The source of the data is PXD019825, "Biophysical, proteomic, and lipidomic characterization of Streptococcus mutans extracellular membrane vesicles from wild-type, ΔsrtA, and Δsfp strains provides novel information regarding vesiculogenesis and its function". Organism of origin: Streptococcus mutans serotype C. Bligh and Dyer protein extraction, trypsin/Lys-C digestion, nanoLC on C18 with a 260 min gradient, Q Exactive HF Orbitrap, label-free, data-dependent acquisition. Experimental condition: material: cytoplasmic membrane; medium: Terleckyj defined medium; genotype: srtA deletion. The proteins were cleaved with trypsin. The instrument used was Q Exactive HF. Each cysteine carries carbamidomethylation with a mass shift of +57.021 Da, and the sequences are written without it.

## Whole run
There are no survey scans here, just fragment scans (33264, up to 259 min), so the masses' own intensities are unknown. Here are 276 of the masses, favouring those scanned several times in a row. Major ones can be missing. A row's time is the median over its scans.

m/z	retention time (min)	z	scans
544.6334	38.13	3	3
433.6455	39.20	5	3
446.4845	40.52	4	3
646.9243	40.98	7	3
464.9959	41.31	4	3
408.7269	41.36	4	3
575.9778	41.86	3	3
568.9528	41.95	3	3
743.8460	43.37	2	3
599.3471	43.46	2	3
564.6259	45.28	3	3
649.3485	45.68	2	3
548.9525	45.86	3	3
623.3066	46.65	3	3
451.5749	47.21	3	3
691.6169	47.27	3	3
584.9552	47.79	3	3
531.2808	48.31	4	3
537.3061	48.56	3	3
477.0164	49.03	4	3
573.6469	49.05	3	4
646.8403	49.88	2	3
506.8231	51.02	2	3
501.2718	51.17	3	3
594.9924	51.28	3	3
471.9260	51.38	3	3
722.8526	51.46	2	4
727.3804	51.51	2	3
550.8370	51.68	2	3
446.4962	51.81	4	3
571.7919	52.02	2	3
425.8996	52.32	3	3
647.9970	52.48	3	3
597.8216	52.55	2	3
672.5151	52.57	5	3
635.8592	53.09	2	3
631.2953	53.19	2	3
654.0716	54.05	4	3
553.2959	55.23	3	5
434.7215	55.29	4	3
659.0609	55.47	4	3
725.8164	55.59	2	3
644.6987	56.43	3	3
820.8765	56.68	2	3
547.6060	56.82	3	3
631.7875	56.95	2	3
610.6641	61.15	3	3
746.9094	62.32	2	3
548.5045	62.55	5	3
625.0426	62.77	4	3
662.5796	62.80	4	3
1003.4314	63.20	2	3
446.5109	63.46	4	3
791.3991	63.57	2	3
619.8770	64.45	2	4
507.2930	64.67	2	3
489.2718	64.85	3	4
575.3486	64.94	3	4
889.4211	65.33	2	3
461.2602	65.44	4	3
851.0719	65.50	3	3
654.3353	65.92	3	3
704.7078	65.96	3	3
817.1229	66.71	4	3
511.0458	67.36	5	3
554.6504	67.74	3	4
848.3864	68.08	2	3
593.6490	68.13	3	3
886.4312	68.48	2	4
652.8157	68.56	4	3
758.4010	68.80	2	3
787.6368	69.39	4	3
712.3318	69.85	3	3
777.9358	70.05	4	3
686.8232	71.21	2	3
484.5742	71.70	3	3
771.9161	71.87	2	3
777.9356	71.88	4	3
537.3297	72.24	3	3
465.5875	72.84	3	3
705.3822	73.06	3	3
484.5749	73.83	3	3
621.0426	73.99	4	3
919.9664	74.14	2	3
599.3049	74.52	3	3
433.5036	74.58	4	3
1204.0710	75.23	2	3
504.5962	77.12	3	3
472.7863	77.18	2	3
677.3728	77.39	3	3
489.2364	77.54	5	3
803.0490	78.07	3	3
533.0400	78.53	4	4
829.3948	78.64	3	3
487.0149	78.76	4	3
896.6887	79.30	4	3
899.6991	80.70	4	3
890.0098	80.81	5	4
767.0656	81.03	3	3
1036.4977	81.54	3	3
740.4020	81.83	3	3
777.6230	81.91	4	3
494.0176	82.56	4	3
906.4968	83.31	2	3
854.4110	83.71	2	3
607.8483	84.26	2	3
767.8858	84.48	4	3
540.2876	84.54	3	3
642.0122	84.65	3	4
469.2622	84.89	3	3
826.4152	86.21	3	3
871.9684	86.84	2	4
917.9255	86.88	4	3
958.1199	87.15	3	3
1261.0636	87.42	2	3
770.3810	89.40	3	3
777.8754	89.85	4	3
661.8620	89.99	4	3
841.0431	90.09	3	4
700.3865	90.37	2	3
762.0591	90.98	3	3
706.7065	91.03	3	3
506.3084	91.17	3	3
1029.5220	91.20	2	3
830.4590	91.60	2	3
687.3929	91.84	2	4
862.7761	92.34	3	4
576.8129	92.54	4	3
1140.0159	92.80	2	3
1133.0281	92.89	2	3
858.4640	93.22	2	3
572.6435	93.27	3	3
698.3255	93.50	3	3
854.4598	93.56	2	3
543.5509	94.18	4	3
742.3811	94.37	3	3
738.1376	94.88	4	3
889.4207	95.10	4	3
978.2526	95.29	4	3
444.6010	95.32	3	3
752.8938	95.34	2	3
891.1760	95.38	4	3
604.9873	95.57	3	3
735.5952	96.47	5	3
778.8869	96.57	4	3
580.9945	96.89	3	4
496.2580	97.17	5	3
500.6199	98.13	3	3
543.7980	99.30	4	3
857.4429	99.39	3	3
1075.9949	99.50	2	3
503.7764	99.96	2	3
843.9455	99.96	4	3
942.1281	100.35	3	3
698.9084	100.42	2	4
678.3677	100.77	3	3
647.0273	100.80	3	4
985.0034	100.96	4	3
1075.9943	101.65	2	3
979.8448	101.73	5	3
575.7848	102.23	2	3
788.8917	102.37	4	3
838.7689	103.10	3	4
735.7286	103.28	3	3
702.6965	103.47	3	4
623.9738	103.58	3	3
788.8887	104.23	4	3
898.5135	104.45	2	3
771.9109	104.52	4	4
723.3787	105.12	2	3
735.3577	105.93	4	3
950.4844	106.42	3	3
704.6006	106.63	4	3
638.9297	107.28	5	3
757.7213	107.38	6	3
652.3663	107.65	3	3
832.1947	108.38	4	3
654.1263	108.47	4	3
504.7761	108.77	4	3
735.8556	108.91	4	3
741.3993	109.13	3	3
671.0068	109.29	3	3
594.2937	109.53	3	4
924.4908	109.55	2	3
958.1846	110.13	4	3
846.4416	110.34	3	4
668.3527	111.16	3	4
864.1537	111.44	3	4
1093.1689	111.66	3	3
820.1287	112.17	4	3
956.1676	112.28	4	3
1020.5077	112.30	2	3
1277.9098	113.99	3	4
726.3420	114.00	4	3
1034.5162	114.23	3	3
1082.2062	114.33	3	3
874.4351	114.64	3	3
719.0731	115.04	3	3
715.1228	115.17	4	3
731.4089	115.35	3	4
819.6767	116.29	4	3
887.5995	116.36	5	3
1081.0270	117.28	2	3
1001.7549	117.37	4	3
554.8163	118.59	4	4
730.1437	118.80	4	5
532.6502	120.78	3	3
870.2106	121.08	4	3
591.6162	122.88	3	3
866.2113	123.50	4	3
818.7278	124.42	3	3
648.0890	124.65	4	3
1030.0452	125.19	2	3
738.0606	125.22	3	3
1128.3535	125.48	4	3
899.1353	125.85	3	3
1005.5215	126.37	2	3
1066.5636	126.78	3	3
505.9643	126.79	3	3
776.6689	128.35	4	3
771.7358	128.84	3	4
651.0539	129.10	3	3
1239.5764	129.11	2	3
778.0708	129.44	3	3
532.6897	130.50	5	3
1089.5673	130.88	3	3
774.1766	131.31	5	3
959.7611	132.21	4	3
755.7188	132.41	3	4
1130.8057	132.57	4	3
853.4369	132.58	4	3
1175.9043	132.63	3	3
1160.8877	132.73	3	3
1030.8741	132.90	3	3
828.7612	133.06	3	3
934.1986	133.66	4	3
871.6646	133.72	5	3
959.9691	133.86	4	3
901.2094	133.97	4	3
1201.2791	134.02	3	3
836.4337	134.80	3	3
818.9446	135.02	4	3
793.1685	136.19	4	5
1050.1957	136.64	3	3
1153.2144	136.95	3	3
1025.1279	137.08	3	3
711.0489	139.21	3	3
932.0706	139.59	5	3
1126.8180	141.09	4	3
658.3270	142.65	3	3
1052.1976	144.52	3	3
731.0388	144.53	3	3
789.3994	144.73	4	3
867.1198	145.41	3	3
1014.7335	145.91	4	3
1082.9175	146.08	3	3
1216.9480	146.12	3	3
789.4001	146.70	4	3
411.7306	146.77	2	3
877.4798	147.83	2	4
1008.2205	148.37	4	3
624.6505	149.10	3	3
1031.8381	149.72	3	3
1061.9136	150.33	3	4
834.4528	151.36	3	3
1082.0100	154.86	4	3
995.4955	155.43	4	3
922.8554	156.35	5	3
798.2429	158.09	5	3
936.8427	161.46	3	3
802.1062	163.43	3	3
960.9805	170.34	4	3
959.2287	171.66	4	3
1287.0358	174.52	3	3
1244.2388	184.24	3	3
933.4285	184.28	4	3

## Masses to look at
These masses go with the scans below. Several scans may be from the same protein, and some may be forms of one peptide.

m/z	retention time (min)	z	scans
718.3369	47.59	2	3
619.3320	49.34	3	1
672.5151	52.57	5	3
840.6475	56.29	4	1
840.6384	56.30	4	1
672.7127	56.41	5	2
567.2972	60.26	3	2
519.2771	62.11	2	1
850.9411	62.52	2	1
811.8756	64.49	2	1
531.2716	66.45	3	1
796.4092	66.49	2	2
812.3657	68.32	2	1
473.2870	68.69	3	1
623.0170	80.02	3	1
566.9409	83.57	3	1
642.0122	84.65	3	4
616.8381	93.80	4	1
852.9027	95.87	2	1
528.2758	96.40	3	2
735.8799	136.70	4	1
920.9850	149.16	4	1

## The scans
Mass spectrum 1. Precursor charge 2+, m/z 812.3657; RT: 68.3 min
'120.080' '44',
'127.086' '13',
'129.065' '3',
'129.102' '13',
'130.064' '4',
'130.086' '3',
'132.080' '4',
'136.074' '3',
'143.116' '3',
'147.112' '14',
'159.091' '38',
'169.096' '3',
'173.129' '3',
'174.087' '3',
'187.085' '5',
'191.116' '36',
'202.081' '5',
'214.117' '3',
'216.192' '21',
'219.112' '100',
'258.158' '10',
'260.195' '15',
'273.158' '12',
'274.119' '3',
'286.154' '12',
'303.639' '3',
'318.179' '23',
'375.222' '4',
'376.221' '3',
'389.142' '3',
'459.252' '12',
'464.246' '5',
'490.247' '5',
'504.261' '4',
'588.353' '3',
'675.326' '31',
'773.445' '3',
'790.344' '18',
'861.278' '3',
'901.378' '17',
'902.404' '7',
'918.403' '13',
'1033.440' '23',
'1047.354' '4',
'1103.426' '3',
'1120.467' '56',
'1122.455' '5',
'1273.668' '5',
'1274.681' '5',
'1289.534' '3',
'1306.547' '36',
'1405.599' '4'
Fragment annotation:
immonium F	120.080
y1-H2O	129.102
y1-NH3	130.086
y1	147.112
immonium W	159.091
a2	191.116
b2	219.112
internal VW-CO	258.158
y2	260.195
internal WS	274.119
internal VW	286.154
b3	318.179
y3	375.222
internal WSD	389.142
y4	490.247
b4	504.261
y6	675.326
y7	790.344
y8-NH3	901.378
y8	918.403
y9	1033.440
y10	1120.467
y11	1306.547
Suggested sequence: FAVWSDQN[+0.9840]GQDDLK
Certainty: 99%
Not ruled out: none
From: Lysozyme (atlA, B0I2Y7)

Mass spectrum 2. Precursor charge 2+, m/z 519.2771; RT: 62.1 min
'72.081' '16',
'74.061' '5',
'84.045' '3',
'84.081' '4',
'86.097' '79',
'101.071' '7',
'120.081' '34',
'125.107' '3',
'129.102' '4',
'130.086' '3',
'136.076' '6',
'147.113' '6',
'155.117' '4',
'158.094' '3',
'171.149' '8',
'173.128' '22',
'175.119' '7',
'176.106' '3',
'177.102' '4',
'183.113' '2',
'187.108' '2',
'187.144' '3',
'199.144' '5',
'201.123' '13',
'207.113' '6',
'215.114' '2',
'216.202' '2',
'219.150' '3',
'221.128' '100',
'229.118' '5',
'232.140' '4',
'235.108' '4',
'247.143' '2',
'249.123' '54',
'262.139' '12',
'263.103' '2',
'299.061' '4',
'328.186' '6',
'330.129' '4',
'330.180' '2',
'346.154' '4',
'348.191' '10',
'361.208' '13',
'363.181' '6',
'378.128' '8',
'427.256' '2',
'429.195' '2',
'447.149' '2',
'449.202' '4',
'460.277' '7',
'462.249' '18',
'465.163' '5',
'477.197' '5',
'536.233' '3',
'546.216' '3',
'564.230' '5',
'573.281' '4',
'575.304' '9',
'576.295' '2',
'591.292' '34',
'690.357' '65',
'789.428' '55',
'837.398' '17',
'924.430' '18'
Fragment annotation:
immonium V	72.081
a1	74.061
immonium E-H2O	84.045
immonium F	120.081
y1-NH3	158.094
internal VV-CO	171.149
y1	175.119
internal VV	199.144
internal VE-CO	201.123
y2-NH3	215.114
internal FV-CO	219.150
a2	221.128
internal VE	229.118
y2	232.140
internal FV	247.143
b2	249.123
internal VVE	328.186
b3-H2O	330.180
y3-NH3	346.154
b3	348.191
y3	363.181
internal VVEV	427.256
y4	462.249
y5-H2O	573.281
y5	591.292
y6	690.357
y7	789.428
Suggested sequence: TFVVEVMGR
Certainty: 99%
Not ruled out: none
From: ATP-dependent 6-phosphofructokinase (pfkA, Q8DTX6)

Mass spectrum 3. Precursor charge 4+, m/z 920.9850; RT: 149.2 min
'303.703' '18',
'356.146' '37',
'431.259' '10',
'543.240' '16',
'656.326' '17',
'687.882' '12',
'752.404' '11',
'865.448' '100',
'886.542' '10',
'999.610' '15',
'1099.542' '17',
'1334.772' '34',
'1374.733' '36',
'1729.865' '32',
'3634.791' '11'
Fragment annotation:
internal PEE	356.146
y4	431.259
b6	543.240
b7	656.326
y12^2	687.882
y13^2	752.404
y15^2	865.448
y8	886.542
y9	999.610
b11	1099.542
Suggested sequence: N[+0.9840]AGDIALWSGIAAGADQIIIPEEPYDIKEVVANVK
Certainty: 85%
Not ruled out: none
From: ATP-dependent 6-phosphofructokinase (pfkA, Q8DTX6)

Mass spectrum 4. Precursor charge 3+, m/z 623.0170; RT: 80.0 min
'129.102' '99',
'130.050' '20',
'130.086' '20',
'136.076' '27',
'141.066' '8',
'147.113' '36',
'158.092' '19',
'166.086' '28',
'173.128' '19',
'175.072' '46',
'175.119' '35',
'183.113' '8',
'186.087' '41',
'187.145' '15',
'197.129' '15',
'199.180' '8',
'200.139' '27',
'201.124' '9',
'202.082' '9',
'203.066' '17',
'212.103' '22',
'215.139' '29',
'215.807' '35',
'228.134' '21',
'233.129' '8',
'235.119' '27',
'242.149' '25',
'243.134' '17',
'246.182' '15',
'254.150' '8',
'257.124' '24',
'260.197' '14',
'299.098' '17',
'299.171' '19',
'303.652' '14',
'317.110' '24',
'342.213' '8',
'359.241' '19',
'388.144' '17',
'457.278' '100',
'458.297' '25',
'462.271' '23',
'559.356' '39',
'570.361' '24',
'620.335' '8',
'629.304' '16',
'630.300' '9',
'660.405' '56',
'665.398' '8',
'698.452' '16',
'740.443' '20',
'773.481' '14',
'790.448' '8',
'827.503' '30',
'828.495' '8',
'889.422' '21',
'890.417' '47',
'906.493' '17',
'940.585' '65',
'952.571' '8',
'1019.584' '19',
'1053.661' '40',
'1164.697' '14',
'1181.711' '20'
Fragment annotation: none made
Suggested sequence: no peptide assigned

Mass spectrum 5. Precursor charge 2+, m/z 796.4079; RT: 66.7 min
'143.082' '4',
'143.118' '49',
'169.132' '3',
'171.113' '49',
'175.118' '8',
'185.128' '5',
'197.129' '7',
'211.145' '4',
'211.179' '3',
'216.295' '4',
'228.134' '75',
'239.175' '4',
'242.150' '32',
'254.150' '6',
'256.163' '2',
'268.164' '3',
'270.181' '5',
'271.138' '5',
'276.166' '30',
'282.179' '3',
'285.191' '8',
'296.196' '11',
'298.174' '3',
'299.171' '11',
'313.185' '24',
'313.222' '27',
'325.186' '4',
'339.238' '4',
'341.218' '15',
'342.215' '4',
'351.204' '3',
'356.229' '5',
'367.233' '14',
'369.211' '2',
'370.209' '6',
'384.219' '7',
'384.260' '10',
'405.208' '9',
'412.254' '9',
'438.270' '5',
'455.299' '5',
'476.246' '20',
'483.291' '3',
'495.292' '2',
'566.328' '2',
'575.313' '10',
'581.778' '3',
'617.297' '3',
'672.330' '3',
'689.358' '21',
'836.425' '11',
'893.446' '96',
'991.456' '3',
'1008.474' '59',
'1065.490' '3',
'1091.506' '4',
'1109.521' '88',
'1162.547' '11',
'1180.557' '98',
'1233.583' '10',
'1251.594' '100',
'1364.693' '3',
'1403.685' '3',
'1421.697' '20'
Fragment annotation:
internal AA	143.082
a2	143.118
b2	171.113
y1	175.118
internal LA	185.128
b3	228.134
internal GLA	242.150
internal LAA	256.163
internal VGL	270.181
y2	276.166
internal GLAA	313.185
a4	313.222
b4	341.218
a5	384.260
y3	405.208
b5	412.254
a6	455.299
y4	476.246
b6	483.291
b7-H2O	566.328
y5	575.313
y11-H2O^2	581.778
y12-H2O^2	617.297
y6-NH3	672.330
y6	689.358
y7	836.425
y8	893.446
y9	1008.474
y10-H2O	1091.506
y10	1109.521
y11-H2O	1162.547
y11	1180.557
y12-H2O	1233.583
y12	1251.594
y14-H2O	1403.685
y14	1421.697
Suggested sequence: AVGLAATDGFNVAETR
Certainty: 99%
Not ruled out: none
From: Lysozyme (atlA, B0I2Y7)

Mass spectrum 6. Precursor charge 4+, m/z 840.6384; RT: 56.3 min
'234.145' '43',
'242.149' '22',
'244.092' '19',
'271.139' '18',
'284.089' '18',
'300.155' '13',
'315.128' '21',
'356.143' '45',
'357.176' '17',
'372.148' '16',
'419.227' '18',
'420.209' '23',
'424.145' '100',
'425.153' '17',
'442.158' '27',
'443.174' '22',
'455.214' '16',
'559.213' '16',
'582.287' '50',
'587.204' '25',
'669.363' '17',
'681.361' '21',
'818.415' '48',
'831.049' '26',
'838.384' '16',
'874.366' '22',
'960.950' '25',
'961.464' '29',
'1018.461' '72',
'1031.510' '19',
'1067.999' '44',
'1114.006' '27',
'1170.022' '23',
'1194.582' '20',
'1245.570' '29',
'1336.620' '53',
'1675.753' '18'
Fragment annotation:
y2	234.145
internal AAQ	271.139
b3-NH3	284.089
internal LAD	300.155
y4	419.227
b5-NH3	442.158
y5	582.287
y6	681.361
y7	818.415
y15^2	838.384
b9-H2O	874.366
y9	1031.510
y20^2	1114.006
y10	1194.582
y15	1675.753
Suggested sequence: QGDGTYAAQIQLADHN[+0.9840]GETGHYNVHVYGQSK
Certainty: 85%
Not ruled out: none
From: Lysozyme (atlA, B0I2Y7)

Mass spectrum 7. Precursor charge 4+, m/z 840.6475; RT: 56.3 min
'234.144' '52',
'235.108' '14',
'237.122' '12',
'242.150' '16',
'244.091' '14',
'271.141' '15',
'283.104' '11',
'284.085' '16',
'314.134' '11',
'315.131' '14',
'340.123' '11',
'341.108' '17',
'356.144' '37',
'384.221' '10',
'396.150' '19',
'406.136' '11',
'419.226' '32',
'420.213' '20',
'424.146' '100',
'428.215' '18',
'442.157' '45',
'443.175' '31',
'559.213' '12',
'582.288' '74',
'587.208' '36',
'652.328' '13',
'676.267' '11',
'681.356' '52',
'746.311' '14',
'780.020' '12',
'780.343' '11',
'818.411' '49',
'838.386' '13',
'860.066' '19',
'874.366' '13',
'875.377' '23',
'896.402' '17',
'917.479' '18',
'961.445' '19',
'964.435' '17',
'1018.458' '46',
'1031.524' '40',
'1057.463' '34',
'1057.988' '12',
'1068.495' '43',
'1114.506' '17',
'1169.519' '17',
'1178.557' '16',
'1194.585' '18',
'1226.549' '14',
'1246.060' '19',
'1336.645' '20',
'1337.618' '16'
The same precursor as scan 6 and at about the same time. Recurring here: scan 6's y2, y4, y5, y6, y7, y9, y10 and y15^2.
Fragment annotation:
y2	234.144
internal YA	235.108
internal QI	242.150
internal AAQ	271.141
b3-H2O	283.104
b3-NH3	284.085
b4-H2O	340.123
b4-NH3	341.108
internal AAQI	384.221
y4	419.226
internal QLAD	428.215
b5-NH3	442.157
y5	582.288
y6	681.356
b8-H2O	746.311
y7	818.411
y15^2	838.386
b9-H2O	874.366
y8	917.479
y17^2	964.435
y9	1031.524
y19^2	1057.463
y21-NH3^2	1169.519
y10	1194.585
Suggested sequence: QGDGTYAAQIQLADHN[+0.9840]GETGHYNVHVYGQSK
Certainty: 85%
Not ruled out: none
From: Lysozyme (atlA, B0I2Y7)

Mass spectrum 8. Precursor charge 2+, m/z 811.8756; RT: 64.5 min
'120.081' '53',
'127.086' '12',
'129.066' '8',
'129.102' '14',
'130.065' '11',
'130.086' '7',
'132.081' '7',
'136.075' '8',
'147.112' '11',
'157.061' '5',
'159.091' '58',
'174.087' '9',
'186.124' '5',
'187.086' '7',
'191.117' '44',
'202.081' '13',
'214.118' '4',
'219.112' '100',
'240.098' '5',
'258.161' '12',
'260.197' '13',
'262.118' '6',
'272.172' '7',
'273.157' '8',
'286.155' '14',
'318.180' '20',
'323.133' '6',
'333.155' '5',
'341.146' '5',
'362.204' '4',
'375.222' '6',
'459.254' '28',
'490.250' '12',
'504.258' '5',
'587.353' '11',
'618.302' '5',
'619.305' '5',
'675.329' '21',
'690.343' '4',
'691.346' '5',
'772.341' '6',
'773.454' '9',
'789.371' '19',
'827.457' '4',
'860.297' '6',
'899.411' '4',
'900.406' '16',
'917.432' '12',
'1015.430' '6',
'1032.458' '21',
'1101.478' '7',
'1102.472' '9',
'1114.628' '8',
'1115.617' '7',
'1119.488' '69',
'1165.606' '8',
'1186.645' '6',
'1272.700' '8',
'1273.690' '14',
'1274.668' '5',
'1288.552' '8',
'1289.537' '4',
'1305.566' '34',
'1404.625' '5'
Compared with scan 1, the neutral mass is about 0.98 Da lighter. Recurring here: scan 1's b2, b3, b4, y1, y2, y3, y4 and y6. Shifted by that mass: that scan's y7 to 789.371, y8 to 917.432, y9 to 1032.458, y10 to 1119.488, y11 to 1305.566.
Fragment annotation:
immonium F	120.081
y1-H2O	129.102
y1-NH3	130.086
y1	147.112
immonium W	159.091
a2	191.117
b2	219.112
internal VW-CO	258.161
y2	260.197
internal VW	286.155
b3	318.180
y3	375.222
y4	490.250
b4	504.258
y5	618.302
y6	675.329
y7-NH3	772.341
y7	789.371
y8-H2O	899.411
y8-NH3	900.406
y8	917.432
y9-NH3	1015.430
y9	1032.458
y10-H2O	1101.478
y10-NH3	1102.472
y10	1119.488
y11-NH3	1288.552
y11	1305.566
y12	1404.625
Suggested sequence: FAVWSDQNGQDDLK
Certainty: 99%
Not ruled out: none
From: Lysozyme (atlA, B0I2Y7)

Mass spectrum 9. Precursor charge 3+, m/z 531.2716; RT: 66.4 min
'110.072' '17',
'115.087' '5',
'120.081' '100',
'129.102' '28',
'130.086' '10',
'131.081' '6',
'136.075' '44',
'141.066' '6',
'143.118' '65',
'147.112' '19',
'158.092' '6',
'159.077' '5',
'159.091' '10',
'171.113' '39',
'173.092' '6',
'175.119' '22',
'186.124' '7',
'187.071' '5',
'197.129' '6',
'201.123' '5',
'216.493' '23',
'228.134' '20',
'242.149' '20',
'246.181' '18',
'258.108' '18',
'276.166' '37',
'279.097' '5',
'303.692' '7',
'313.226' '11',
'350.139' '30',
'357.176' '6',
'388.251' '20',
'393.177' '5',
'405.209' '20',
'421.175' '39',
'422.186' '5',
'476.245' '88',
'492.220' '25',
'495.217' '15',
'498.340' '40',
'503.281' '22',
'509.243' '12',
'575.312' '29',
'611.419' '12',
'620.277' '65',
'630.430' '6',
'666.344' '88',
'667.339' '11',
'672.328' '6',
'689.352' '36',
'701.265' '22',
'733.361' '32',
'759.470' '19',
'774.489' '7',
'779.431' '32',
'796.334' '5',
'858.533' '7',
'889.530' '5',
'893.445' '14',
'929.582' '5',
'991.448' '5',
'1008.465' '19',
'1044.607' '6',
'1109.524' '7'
Same neutral mass as scan 5, in a different charge state and at about the same time. The peaks in common include that scan's y2, y3, y4, y5, y6, y8, y9 and y10.
Fragment annotation:
immonium F	120.081
a2	143.118
y1-NH3	158.092
b2	171.113
y1	175.119
b3	228.134
internal GLA	242.149
y2	276.166
y3	405.209
y4	476.245
y5	575.312
y6-NH3	672.328
y6	689.352
y8	893.445
y9-NH3	991.448
y9	1008.465
y10	1109.524
Suggested sequence: AVGLAATDGFNVAETR
Certainty: 99%
Not ruled out: none
From: Lysozyme (atlA, B0I2Y7)

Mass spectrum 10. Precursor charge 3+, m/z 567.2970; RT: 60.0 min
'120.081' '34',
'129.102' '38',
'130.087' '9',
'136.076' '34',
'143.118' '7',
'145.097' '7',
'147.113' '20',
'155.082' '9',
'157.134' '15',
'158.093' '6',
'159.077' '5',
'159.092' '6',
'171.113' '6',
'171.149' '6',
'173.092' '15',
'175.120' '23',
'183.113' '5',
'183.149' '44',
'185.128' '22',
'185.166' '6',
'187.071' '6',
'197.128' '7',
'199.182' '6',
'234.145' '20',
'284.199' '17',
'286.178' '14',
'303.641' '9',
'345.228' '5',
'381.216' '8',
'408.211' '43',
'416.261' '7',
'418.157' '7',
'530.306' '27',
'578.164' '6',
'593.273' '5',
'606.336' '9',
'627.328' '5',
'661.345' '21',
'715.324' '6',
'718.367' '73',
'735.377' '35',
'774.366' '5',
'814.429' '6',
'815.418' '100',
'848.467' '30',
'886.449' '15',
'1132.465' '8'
Fragment annotation:
internal AV-CO	143.118
internal PG	155.082
a2	157.134
y1-NH3	158.093
internal DA-CO	159.077
internal AV	171.113
y1	175.120
b2	185.128
internal DA	187.071
b3	284.199
y3	345.228
y8^2	408.211
y4	416.261
y5	530.306
y13-NH3^2	593.273
y6	661.345
y7	718.367
b9	814.429
y8	815.418
y9	886.449
Suggested sequence: IAVLTSGGDAPGMNAAVR
Certainty: 99%
Not ruled out: none
From: ATP-dependent 6-phosphofructokinase (pfkA, Q8DTX6)
Further peaks fit a co-eluting peptide: TAIIEGFVQR (2+, m/z 567.32): b2 173.092, b3 286.178, y5 606.336, y6 735.377, y7 848.467

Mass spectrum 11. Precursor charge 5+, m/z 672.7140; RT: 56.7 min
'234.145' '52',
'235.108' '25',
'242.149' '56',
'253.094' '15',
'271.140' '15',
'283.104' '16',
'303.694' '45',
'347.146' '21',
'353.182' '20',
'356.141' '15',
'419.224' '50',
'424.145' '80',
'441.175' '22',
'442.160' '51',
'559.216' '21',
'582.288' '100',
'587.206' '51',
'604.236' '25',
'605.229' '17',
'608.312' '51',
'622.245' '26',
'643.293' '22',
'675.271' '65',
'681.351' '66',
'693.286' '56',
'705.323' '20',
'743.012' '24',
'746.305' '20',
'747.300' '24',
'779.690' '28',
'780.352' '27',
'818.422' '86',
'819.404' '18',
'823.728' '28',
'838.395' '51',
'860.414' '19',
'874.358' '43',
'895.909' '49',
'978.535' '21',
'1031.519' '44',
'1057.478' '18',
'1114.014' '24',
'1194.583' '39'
The same neutral mass as scan 6, in a different charge state and at about the same time. Shared peaks include that scan's y4, y5, y6, y7, y9, y10, y15^2 and y20^2.
Fragment annotation:
y2	234.145
internal YA	235.108
internal QI	242.149
internal DH	253.094
internal AAQ	271.140
b3-H2O	283.104
y4	419.224
b5-H2O	441.175
b5-NH3	442.160
y5	582.288
b6-H2O	604.236
b6-NH3	605.229
b6	622.245
y17^3	643.293
b7-H2O	675.271
y6	681.351
b7	693.286
y19^3	705.323
y20^3	743.012
b8-H2O	746.305
b8-NH3	747.300
y7	818.422
y15^2	838.395
b9-H2O	874.358
y16^2	895.909
y9	1031.519
y19^2	1057.478
y20^2	1114.014
y10	1194.583
Suggested sequence: QGDGTYAAQIQLADHN[+0.9840]GETGHYNVHVYGQSK
Certainty: 85%
Not ruled out: none
From: Lysozyme (atlA, B0I2Y7)

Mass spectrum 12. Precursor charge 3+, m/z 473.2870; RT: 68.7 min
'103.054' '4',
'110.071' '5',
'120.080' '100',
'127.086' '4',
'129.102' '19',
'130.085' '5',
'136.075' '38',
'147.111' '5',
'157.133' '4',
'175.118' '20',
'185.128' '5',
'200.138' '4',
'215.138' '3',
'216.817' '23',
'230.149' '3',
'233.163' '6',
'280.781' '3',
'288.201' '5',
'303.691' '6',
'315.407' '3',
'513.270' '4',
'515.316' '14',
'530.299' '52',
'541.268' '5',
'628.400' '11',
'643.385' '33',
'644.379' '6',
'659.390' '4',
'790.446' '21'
Fragment annotation:
immonium F	120.080
internal IA-CO	157.133
y1	175.118
internal IA	185.128
internal TI	215.138
b2	230.149
y2	288.201
y4-NH3	513.270
b5	515.316
y4	530.299
b6	628.400
y5	643.385
y6	790.446
Suggested sequence: TKTIAIFINQLR
Certainty: 99%
Not ruled out: none
From: Protein RecA (recA, P27624)

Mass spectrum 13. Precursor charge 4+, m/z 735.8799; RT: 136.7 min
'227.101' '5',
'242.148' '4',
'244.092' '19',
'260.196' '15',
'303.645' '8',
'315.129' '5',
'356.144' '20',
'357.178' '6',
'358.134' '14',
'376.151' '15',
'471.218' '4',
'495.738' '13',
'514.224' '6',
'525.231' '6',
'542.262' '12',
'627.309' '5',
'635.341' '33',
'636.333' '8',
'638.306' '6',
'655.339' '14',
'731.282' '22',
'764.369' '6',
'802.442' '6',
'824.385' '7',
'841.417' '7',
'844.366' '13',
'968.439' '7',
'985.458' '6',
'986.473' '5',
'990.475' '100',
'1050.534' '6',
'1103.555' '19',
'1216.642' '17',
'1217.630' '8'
Fragment annotation:
internal PE	227.101
internal QI	242.148
internal DQ	244.092
y2	260.196
internal ADQ	315.129
internal PEE	356.144
internal DQI	357.178
b4	358.134
internal PYD	376.151
b5	471.218
y8^2	495.738
b6-NH3	525.231
b6	542.262
y5	635.341
b7-NH3	638.306
b7	655.339
internal PEEPYD	731.282
y6	764.369
b8-NH3	824.385
b8	841.417
b10-NH3	968.439
b10	985.458
y8	990.475
y20^2	1050.534
y9	1103.555
y10	1216.642
Suggested sequence: NAGDIALWSGIAAGADQIIIPEEPYDIK
Certainty: 90%
Not ruled out: none
From: ATP-dependent 6-phosphofructokinase (pfkA, Q8DTX6)

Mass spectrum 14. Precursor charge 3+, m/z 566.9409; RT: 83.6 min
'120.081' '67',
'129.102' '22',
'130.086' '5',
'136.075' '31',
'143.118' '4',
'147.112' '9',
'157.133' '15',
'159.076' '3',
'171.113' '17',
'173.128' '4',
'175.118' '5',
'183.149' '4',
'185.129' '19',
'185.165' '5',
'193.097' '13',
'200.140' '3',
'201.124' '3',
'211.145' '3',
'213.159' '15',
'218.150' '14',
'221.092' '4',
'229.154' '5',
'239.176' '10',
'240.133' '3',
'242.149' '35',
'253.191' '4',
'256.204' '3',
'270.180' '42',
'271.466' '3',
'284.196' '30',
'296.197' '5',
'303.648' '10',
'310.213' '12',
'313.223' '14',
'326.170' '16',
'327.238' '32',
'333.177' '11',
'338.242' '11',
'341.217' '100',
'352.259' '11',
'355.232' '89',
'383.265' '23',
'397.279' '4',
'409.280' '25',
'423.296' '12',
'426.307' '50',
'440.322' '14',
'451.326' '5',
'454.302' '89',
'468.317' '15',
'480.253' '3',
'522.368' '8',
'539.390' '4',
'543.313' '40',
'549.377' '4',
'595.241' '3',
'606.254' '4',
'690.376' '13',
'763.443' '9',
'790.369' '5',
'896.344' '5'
Fragment annotation:
immonium F	120.081
y1-H2O	129.102
y1-NH3	130.086
immonium Y	136.075
y1	147.112
a2	193.097
y2-H2O	200.140
y2-NH3	201.124
y2	218.150
b2	221.092
internal PLD	326.170
y3	333.177
y5	543.313
y6	690.376
b9	896.344
Suggested sequence: GYAGM[+15.9949]VEGDIFPLDAK
Certainty: 90%
Not ruled out: none
From: ATP-dependent 6-phosphofructokinase (pfkA, Q8DTX6)

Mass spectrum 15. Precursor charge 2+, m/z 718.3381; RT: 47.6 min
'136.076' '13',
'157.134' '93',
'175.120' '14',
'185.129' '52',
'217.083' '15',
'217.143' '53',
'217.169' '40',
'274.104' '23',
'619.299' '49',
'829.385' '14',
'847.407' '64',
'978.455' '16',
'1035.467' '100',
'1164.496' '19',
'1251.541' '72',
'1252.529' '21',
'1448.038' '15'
Fragment annotation:
a2	157.134
y1	175.120
b2	185.129
internal SE	217.083
internal SEG	274.104
y5	619.299
y7-H2O	829.385
y7	847.407
y8	978.455
y9	1035.467
y10	1164.496
y11	1251.541
Suggested sequence: AISEGMEVCGINR
Certainty: 99%
Not ruled out: none
From: ATP-dependent 6-phosphofructokinase (pfkA, Q8DTX6)

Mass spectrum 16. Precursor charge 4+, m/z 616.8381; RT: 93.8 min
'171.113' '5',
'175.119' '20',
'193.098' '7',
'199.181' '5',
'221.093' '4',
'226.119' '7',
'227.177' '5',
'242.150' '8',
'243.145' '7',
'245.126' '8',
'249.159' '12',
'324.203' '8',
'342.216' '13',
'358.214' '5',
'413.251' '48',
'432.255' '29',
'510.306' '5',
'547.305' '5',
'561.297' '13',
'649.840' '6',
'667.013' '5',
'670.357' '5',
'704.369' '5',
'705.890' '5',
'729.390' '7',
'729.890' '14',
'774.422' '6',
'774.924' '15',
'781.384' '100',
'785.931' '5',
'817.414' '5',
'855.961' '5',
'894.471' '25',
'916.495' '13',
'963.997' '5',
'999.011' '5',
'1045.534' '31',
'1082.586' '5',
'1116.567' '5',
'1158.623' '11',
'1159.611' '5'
Fragment annotation:
internal VA	171.113
y1	175.119
internal YG-CO	193.098
internal II-CO	199.181
internal YG	221.093
b2-NH3	226.119
internal II	227.177
b2	243.145
y2-NH3	245.126
b3-H2O	324.203
b3	342.216
y3-NH3	358.214
b4	413.251
y4	432.255
b5	510.306
y5	561.297
internal PPFKEA	670.357
b13^2	729.390
y7	781.384
b14^2	785.931
y15^2	855.961
y8	894.471
b19^2	1045.534
b10	1082.586
Suggested sequence: NKVAPPFKEAFVEIIYGEGISR
Certainty: 99%
Not ruled out: none
From: Protein RecA (recA, P27624)

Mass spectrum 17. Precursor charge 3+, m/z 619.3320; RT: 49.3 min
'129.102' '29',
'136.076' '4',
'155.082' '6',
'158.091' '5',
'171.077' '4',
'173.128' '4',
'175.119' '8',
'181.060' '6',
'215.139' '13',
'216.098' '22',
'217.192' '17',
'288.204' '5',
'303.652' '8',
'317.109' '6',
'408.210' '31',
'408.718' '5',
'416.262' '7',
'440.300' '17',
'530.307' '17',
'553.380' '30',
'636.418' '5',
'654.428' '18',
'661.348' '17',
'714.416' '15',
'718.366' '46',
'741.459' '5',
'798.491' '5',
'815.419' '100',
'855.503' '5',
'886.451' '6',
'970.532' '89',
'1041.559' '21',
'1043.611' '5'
Compared with scan 10, the neutral mass is about 156.11 Da heavier. Shared peaks include scan 10's y1, y4, y5, y6, y7, y8, y8^2 and y9. Moved by the same mass: that scan's b3 to 440.300 (b4 here), b9 to 970.532 (b10 here).
Fragment annotation:
internal PG	155.082
y1-NH3	158.091
y1	175.119
internal LT	215.139
internal SGGD	317.109
y8^2	408.210
y4	416.262
b4	440.300
y5	530.307
b5	553.380
b6-H2O	636.418
b6	654.428
y6	661.348
y7	718.366
b7	741.459
b8	798.491
y8	815.419
b9	855.503
y9	886.451
b10	970.532
b11	1041.559
Suggested sequence: RIAVLTSGGDAPGMNAAVR
Certainty: 99%
Not ruled out: none
From: ATP-dependent 6-phosphofructokinase (pfkA, Q8DTX6)

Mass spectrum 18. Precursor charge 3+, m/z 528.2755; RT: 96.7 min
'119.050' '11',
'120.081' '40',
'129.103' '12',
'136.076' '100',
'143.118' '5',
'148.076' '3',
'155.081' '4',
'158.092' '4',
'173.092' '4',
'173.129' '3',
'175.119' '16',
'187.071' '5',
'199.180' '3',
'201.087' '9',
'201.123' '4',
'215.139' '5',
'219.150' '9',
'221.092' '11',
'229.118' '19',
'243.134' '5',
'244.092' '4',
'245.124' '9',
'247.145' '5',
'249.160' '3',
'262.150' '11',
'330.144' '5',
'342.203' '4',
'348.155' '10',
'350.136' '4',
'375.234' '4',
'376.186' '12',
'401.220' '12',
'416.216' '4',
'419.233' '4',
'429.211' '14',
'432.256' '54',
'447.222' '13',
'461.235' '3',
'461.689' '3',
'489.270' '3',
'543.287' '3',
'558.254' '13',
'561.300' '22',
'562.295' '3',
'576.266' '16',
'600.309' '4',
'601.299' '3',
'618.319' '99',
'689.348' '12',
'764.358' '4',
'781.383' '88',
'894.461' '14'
Compared with scan 16, the neutral mass is about 881.52 Da lighter. The peaks in common include that scan's y1, y4, y5, y7 and y8.
Fragment annotation:
immonium F	120.081
immonium Y	136.076
y1-NH3	158.092
a2	173.092
internal IS-CO	173.129
y1	175.119
internal GE	187.071
b2	201.087
internal IS	201.123
internal EI-CO	215.139
internal FV-CO	219.150
internal YG	221.092
internal VE	229.118
internal EI	243.134
internal GEG	244.092
y2-NH3	245.124
internal FV	247.145
y2	262.150
b3-H2O	330.144
internal VEI	342.203
b3	348.155
internal YGE	350.136
y3	375.234
internal FVE	376.186
b4-H2O	429.211
y4	432.256
b4	447.222
internal FVEI	489.270
y5-H2O	543.287
b5-H2O	558.254
y5	561.300
b5	576.266
y6-H2O	600.309
y6-NH3	601.299
y6	618.319
b6	689.348
y7-NH3	764.358
y7	781.383
y8	894.461
Suggested sequence: EAFVEIIYGEGISR
Certainty: 99%
Not ruled out: none
From: Protein RecA (recA, P27624)

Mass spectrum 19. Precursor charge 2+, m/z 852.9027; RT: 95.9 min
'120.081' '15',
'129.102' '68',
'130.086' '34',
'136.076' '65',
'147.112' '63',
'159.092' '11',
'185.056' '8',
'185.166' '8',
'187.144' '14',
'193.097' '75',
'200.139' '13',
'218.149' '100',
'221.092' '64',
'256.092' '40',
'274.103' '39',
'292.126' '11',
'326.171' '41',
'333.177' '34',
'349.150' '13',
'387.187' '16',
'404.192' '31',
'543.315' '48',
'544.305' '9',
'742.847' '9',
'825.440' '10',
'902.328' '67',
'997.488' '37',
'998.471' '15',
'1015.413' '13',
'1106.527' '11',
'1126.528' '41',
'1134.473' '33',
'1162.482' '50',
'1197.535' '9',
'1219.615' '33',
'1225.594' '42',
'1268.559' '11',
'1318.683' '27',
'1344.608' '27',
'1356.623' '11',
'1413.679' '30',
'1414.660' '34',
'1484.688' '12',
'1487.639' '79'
Against scan 14, the neutral mass is about 5.99 Da heavier. Shared peaks include that scan's b2, y1, y2, y3 and y5. Shifted by that mass: scan 14's b9 to 902.328.
Fragment annotation:
immonium F	120.081
y1-H2O	129.102
y1-NH3	130.086
immonium Y	136.076
y1	147.112
a2	193.097
y2-H2O	200.139
y2	218.149
b2	221.092
b3	292.126
internal PLD	326.171
y3	333.177
b4	349.150
y5	543.315
y14^2	742.847
b9	902.328
y9	997.488
b10	1015.413
y10	1126.528
b11	1162.482
y11	1225.594
y12	1356.623
y13	1413.679
y14	1484.688
b14	1487.639
Suggested sequence: GYAGMVEGDIFPLDAK + a sodium ion in place of a proton (+21.982 Da) (site open)
Certainty: 90%
Not ruled out: none
From: ATP-dependent 6-phosphofructokinase (pfkA, Q8DTX6)

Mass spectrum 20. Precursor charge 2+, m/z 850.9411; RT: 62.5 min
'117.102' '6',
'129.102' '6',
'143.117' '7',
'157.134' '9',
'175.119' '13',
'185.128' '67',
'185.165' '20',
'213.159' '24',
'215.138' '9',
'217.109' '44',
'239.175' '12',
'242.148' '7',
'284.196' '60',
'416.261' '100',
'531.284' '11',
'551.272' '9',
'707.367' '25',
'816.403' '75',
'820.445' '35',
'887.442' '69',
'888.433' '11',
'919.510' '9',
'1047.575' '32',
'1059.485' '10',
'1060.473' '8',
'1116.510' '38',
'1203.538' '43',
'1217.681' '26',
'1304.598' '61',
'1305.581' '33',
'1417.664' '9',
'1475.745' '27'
Relative to scan 10, this peptide measures about 1.00 Da heavier. Recurring here: scan 10's b2, b3, y1 and y4. Shifted by that mass: scan 10's y8 to 816.403, y9 to 887.442.
Fragment annotation:
a2	157.134
y1	175.119
b2	185.128
internal VL-CO	185.165
internal VL	213.159
internal LT	215.138
internal AAV	242.148
b3	284.196
y4	416.261
y5	531.284
y8	816.403
y9	887.442
y11	1059.485
y12	1116.510
y13	1203.538
y14	1304.598
y15	1417.664
Suggested sequence: IAVLTSGGDAPGMN[+0.9840]AAVR
Certainty: 99%
Not ruled out: none
From: ATP-dependent 6-phosphofructokinase (pfkA, Q8DTX6)

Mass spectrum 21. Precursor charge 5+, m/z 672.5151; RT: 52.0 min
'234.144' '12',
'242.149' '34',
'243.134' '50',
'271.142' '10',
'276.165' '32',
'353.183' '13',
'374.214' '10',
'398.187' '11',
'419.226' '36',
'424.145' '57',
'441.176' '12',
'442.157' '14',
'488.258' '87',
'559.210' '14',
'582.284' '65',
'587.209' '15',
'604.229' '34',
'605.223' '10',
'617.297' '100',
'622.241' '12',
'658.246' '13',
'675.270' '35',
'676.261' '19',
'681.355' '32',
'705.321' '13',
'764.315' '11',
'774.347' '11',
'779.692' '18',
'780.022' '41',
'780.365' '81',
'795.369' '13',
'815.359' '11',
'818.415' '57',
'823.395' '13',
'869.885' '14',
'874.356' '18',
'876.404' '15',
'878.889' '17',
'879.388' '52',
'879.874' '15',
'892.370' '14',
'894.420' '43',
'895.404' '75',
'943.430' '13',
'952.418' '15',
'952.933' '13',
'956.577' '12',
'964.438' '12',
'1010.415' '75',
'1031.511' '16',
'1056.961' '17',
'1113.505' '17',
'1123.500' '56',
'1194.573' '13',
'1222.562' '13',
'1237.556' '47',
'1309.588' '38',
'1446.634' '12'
Against scan 6, the neutral mass is about 0.99 Da lighter. Shared peaks include scan 6's y2, y4, y5, y6, y7, y9 and y10. Moved by the same mass, divided by the ion's charge: that scan's y20^2 to 1113.505.
Fragment annotation:
y2	234.144
y4	419.226
b5-H2O	441.176
b5-NH3	442.157
y5	582.284
b6-H2O	604.229
b6-NH3	605.223
b6	622.241
b7-H2O	675.270
b7-NH3	676.261
y6	681.355
b8	764.315
y7	818.415
b9-H2O	874.356
b9	892.370
y16^2	895.404
y9	1031.511
y19^2	1056.961
y20^2	1113.505
y10	1194.573
Suggested sequence: QGDGTYAAQIQLADHNGETGHYNVHVYGQSK
Certainty: 90%
Not ruled out: none
From: Lysozyme (atlA, B0I2Y7)
Further peaks fit a co-eluting peptide: LEQEAHSVLDDYENQAR (3+, m/z 672.98): b2 243.134, y3 374.214, y5 617.297, b8 894.420, y8 1010.415, y9 1123.500, y10 1222.562, b11 1237.556, y11 1309.588

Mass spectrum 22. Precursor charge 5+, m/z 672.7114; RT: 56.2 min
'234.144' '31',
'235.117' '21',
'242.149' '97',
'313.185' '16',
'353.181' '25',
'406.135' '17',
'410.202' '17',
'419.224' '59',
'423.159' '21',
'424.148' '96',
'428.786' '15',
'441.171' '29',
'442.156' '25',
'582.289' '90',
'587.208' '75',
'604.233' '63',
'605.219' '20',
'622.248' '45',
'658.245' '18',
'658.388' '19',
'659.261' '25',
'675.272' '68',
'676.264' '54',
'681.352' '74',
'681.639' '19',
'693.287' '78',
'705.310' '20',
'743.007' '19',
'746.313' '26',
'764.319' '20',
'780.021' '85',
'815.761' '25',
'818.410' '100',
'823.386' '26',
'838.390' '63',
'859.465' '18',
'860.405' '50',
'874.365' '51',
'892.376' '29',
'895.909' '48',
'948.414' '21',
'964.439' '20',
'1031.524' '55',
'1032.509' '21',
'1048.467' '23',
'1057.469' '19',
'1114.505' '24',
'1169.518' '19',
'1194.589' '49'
The same neutral mass as scan 6, at another charge and at about the same time. Recurring here: scan 6's y2, y4, y5, y6, y7, y9, y10 and y15^2.
Fragment annotation:
y2	234.144
internal QI	242.149
internal AQI	313.185
y4	419.224
b5-H2O	441.171
b5-NH3	442.156
y5	582.289
b6-H2O	604.233
b6-NH3	605.219
b6	622.248
b7-H2O	675.272
b7-NH3	676.264
y6	681.352
y18^3	681.639
b7	693.287
y19^3	705.310
y20^3	743.007
b8-H2O	746.313
b8	764.319
y7	818.410
y22^3	823.386
y15^2	838.390
b9-H2O	874.365
b9	892.376
y16^2	895.909
y17^2	964.439
y9	1031.524
y19-H2O^2	1048.467
y19^2	1057.469
y21-NH3^2	1169.518
y10	1194.589
Suggested sequence: QGDGTYAAQIQLADHN[+0.9840]GETGHYNVHVYGQSK
Certainty: 95%
Not ruled out: none
From: Lysozyme (atlA, B0I2Y7)

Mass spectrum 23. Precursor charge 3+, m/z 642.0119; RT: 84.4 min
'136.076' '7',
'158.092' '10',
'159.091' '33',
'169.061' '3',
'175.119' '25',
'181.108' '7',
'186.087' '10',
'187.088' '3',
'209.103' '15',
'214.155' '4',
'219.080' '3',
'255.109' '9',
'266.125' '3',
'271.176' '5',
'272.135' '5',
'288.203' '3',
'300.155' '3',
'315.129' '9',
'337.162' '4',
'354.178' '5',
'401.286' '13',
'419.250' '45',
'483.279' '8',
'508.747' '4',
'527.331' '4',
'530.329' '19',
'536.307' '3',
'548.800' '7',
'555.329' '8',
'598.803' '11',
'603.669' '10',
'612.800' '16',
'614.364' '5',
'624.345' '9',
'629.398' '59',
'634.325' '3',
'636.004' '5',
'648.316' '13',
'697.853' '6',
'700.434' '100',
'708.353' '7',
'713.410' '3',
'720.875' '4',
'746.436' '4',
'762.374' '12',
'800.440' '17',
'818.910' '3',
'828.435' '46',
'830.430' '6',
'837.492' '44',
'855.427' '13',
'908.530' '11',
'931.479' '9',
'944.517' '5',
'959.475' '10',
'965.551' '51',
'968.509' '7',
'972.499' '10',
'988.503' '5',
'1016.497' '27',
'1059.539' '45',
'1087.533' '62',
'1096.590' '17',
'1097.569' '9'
Fragment annotation:
y1-NH3	158.092
immonium W	159.091
y1	175.119
internal AH-CO	181.108
internal AH	209.103
b2-NH3	255.109
internal GAH	266.125
y2-NH3	271.176
b2	272.135
y2	288.203
internal AVE	300.155
internal GAHA	337.162
b3-NH3	354.178
y3	401.286
y7^2	419.250
y9^2	483.279
b9^2	508.747
a5	527.331
y4	530.329
y10^2	548.800
b5	555.329
y16^3	603.669
b11^2	612.800
b6-H2O	624.345
y5	629.398
parent-H2O^3	636.004
b12^2	648.316
b13^2	697.853
y6	700.434
y13^2	720.875
b14^2	762.374
a7	800.440
b15^2	818.910
b7	828.435
y7	837.492
y8	908.530
a8	931.479
b8	959.475
y9	965.551
a9	988.503
b9	1016.497
a10	1059.539
b10	1087.533
y10	1096.590
Suggested sequence: DRVIASWMGAHAVELLR
Certainty: 99%
Not ruled out: none
From: ATP-dependent 6-phosphofructokinase (pfkA, Q8DTX6)

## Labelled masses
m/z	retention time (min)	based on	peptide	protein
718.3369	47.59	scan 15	AISEGMEVCGINR	pfkA
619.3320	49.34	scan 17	RIAVLTSGGDAPGMNAAVR	pfkA
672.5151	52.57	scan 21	QGDGTYAAQIQLADHNGETGHYNVHVYGQSK	atlA
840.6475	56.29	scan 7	QGDGTYAAQIQLADHN[+0.9840]GETGHYNVHVYGQSK	atlA
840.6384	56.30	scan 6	QGDGTYAAQIQLADHN[+0.9840]GETGHYNVHVYGQSK	atlA
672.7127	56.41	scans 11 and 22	QGDGTYAAQIQLADHN[+0.9840]GETGHYNVHVYGQSK	atlA
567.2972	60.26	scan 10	IAVLTSGGDAPGMNAAVR	pfkA
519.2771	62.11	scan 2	TFVVEVMGR	pfkA
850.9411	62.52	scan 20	IAVLTSGGDAPGMN[+0.9840]AAVR	pfkA
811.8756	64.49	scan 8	FAVWSDQNGQDDLK	atlA
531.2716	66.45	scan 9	AVGLAATDGFNVAETR	atlA
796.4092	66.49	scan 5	AVGLAATDGFNVAETR	atlA
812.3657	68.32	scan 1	FAVWSDQN[+0.9840]GQDDLK	atlA
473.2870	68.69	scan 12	TKTIAIFINQLR	recA
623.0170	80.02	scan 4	not assigned	-
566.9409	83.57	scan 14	GYAGM[+15.9949]VEGDIFPLDAK	pfkA
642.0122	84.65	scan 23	DRVIASWMGAHAVELLR	pfkA
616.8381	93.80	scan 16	NKVAPPFKEAFVEIIYGEGISR	recA
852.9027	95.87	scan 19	GYAGMVEGDIFPLDAK and a sodium ion in place of a proton (+21.982 Da), position not fixed by the fragments	pfkA
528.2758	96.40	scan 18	EAFVEIIYGEGISR	recA
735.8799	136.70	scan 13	NAGDIALWSGIAAGADQIIIPEEPYDIK	pfkA
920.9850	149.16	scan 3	N[+0.9840]AGDIALWSGIAAGADQIIIPEEPYDIKEVVANVK	pfkA

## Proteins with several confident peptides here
- Scans 1, 5, 6, 7, 8, 9, 11, 21 and 22: 3 peptides of Lysozyme (atlA, B0I2Y7). These scans cover residues 504-517, 615-645 and 650-665 of its 979 residues.
- Scans 2, 3, 10, 13, 14, 15, 17, 19, 20 and 23: 8 peptides of ATP-dependent 6-phosphofructokinase (pfkA, Q8DTX6). These scans cover residues 3-21, 27-55, 163-206 and 262-278 of its 337 residues.
- Scans 12, 16 and 18: 3 peptides of Protein RecA (recA, P27624). These scans cover residues 198-209 and 266-287 of its 383 residues.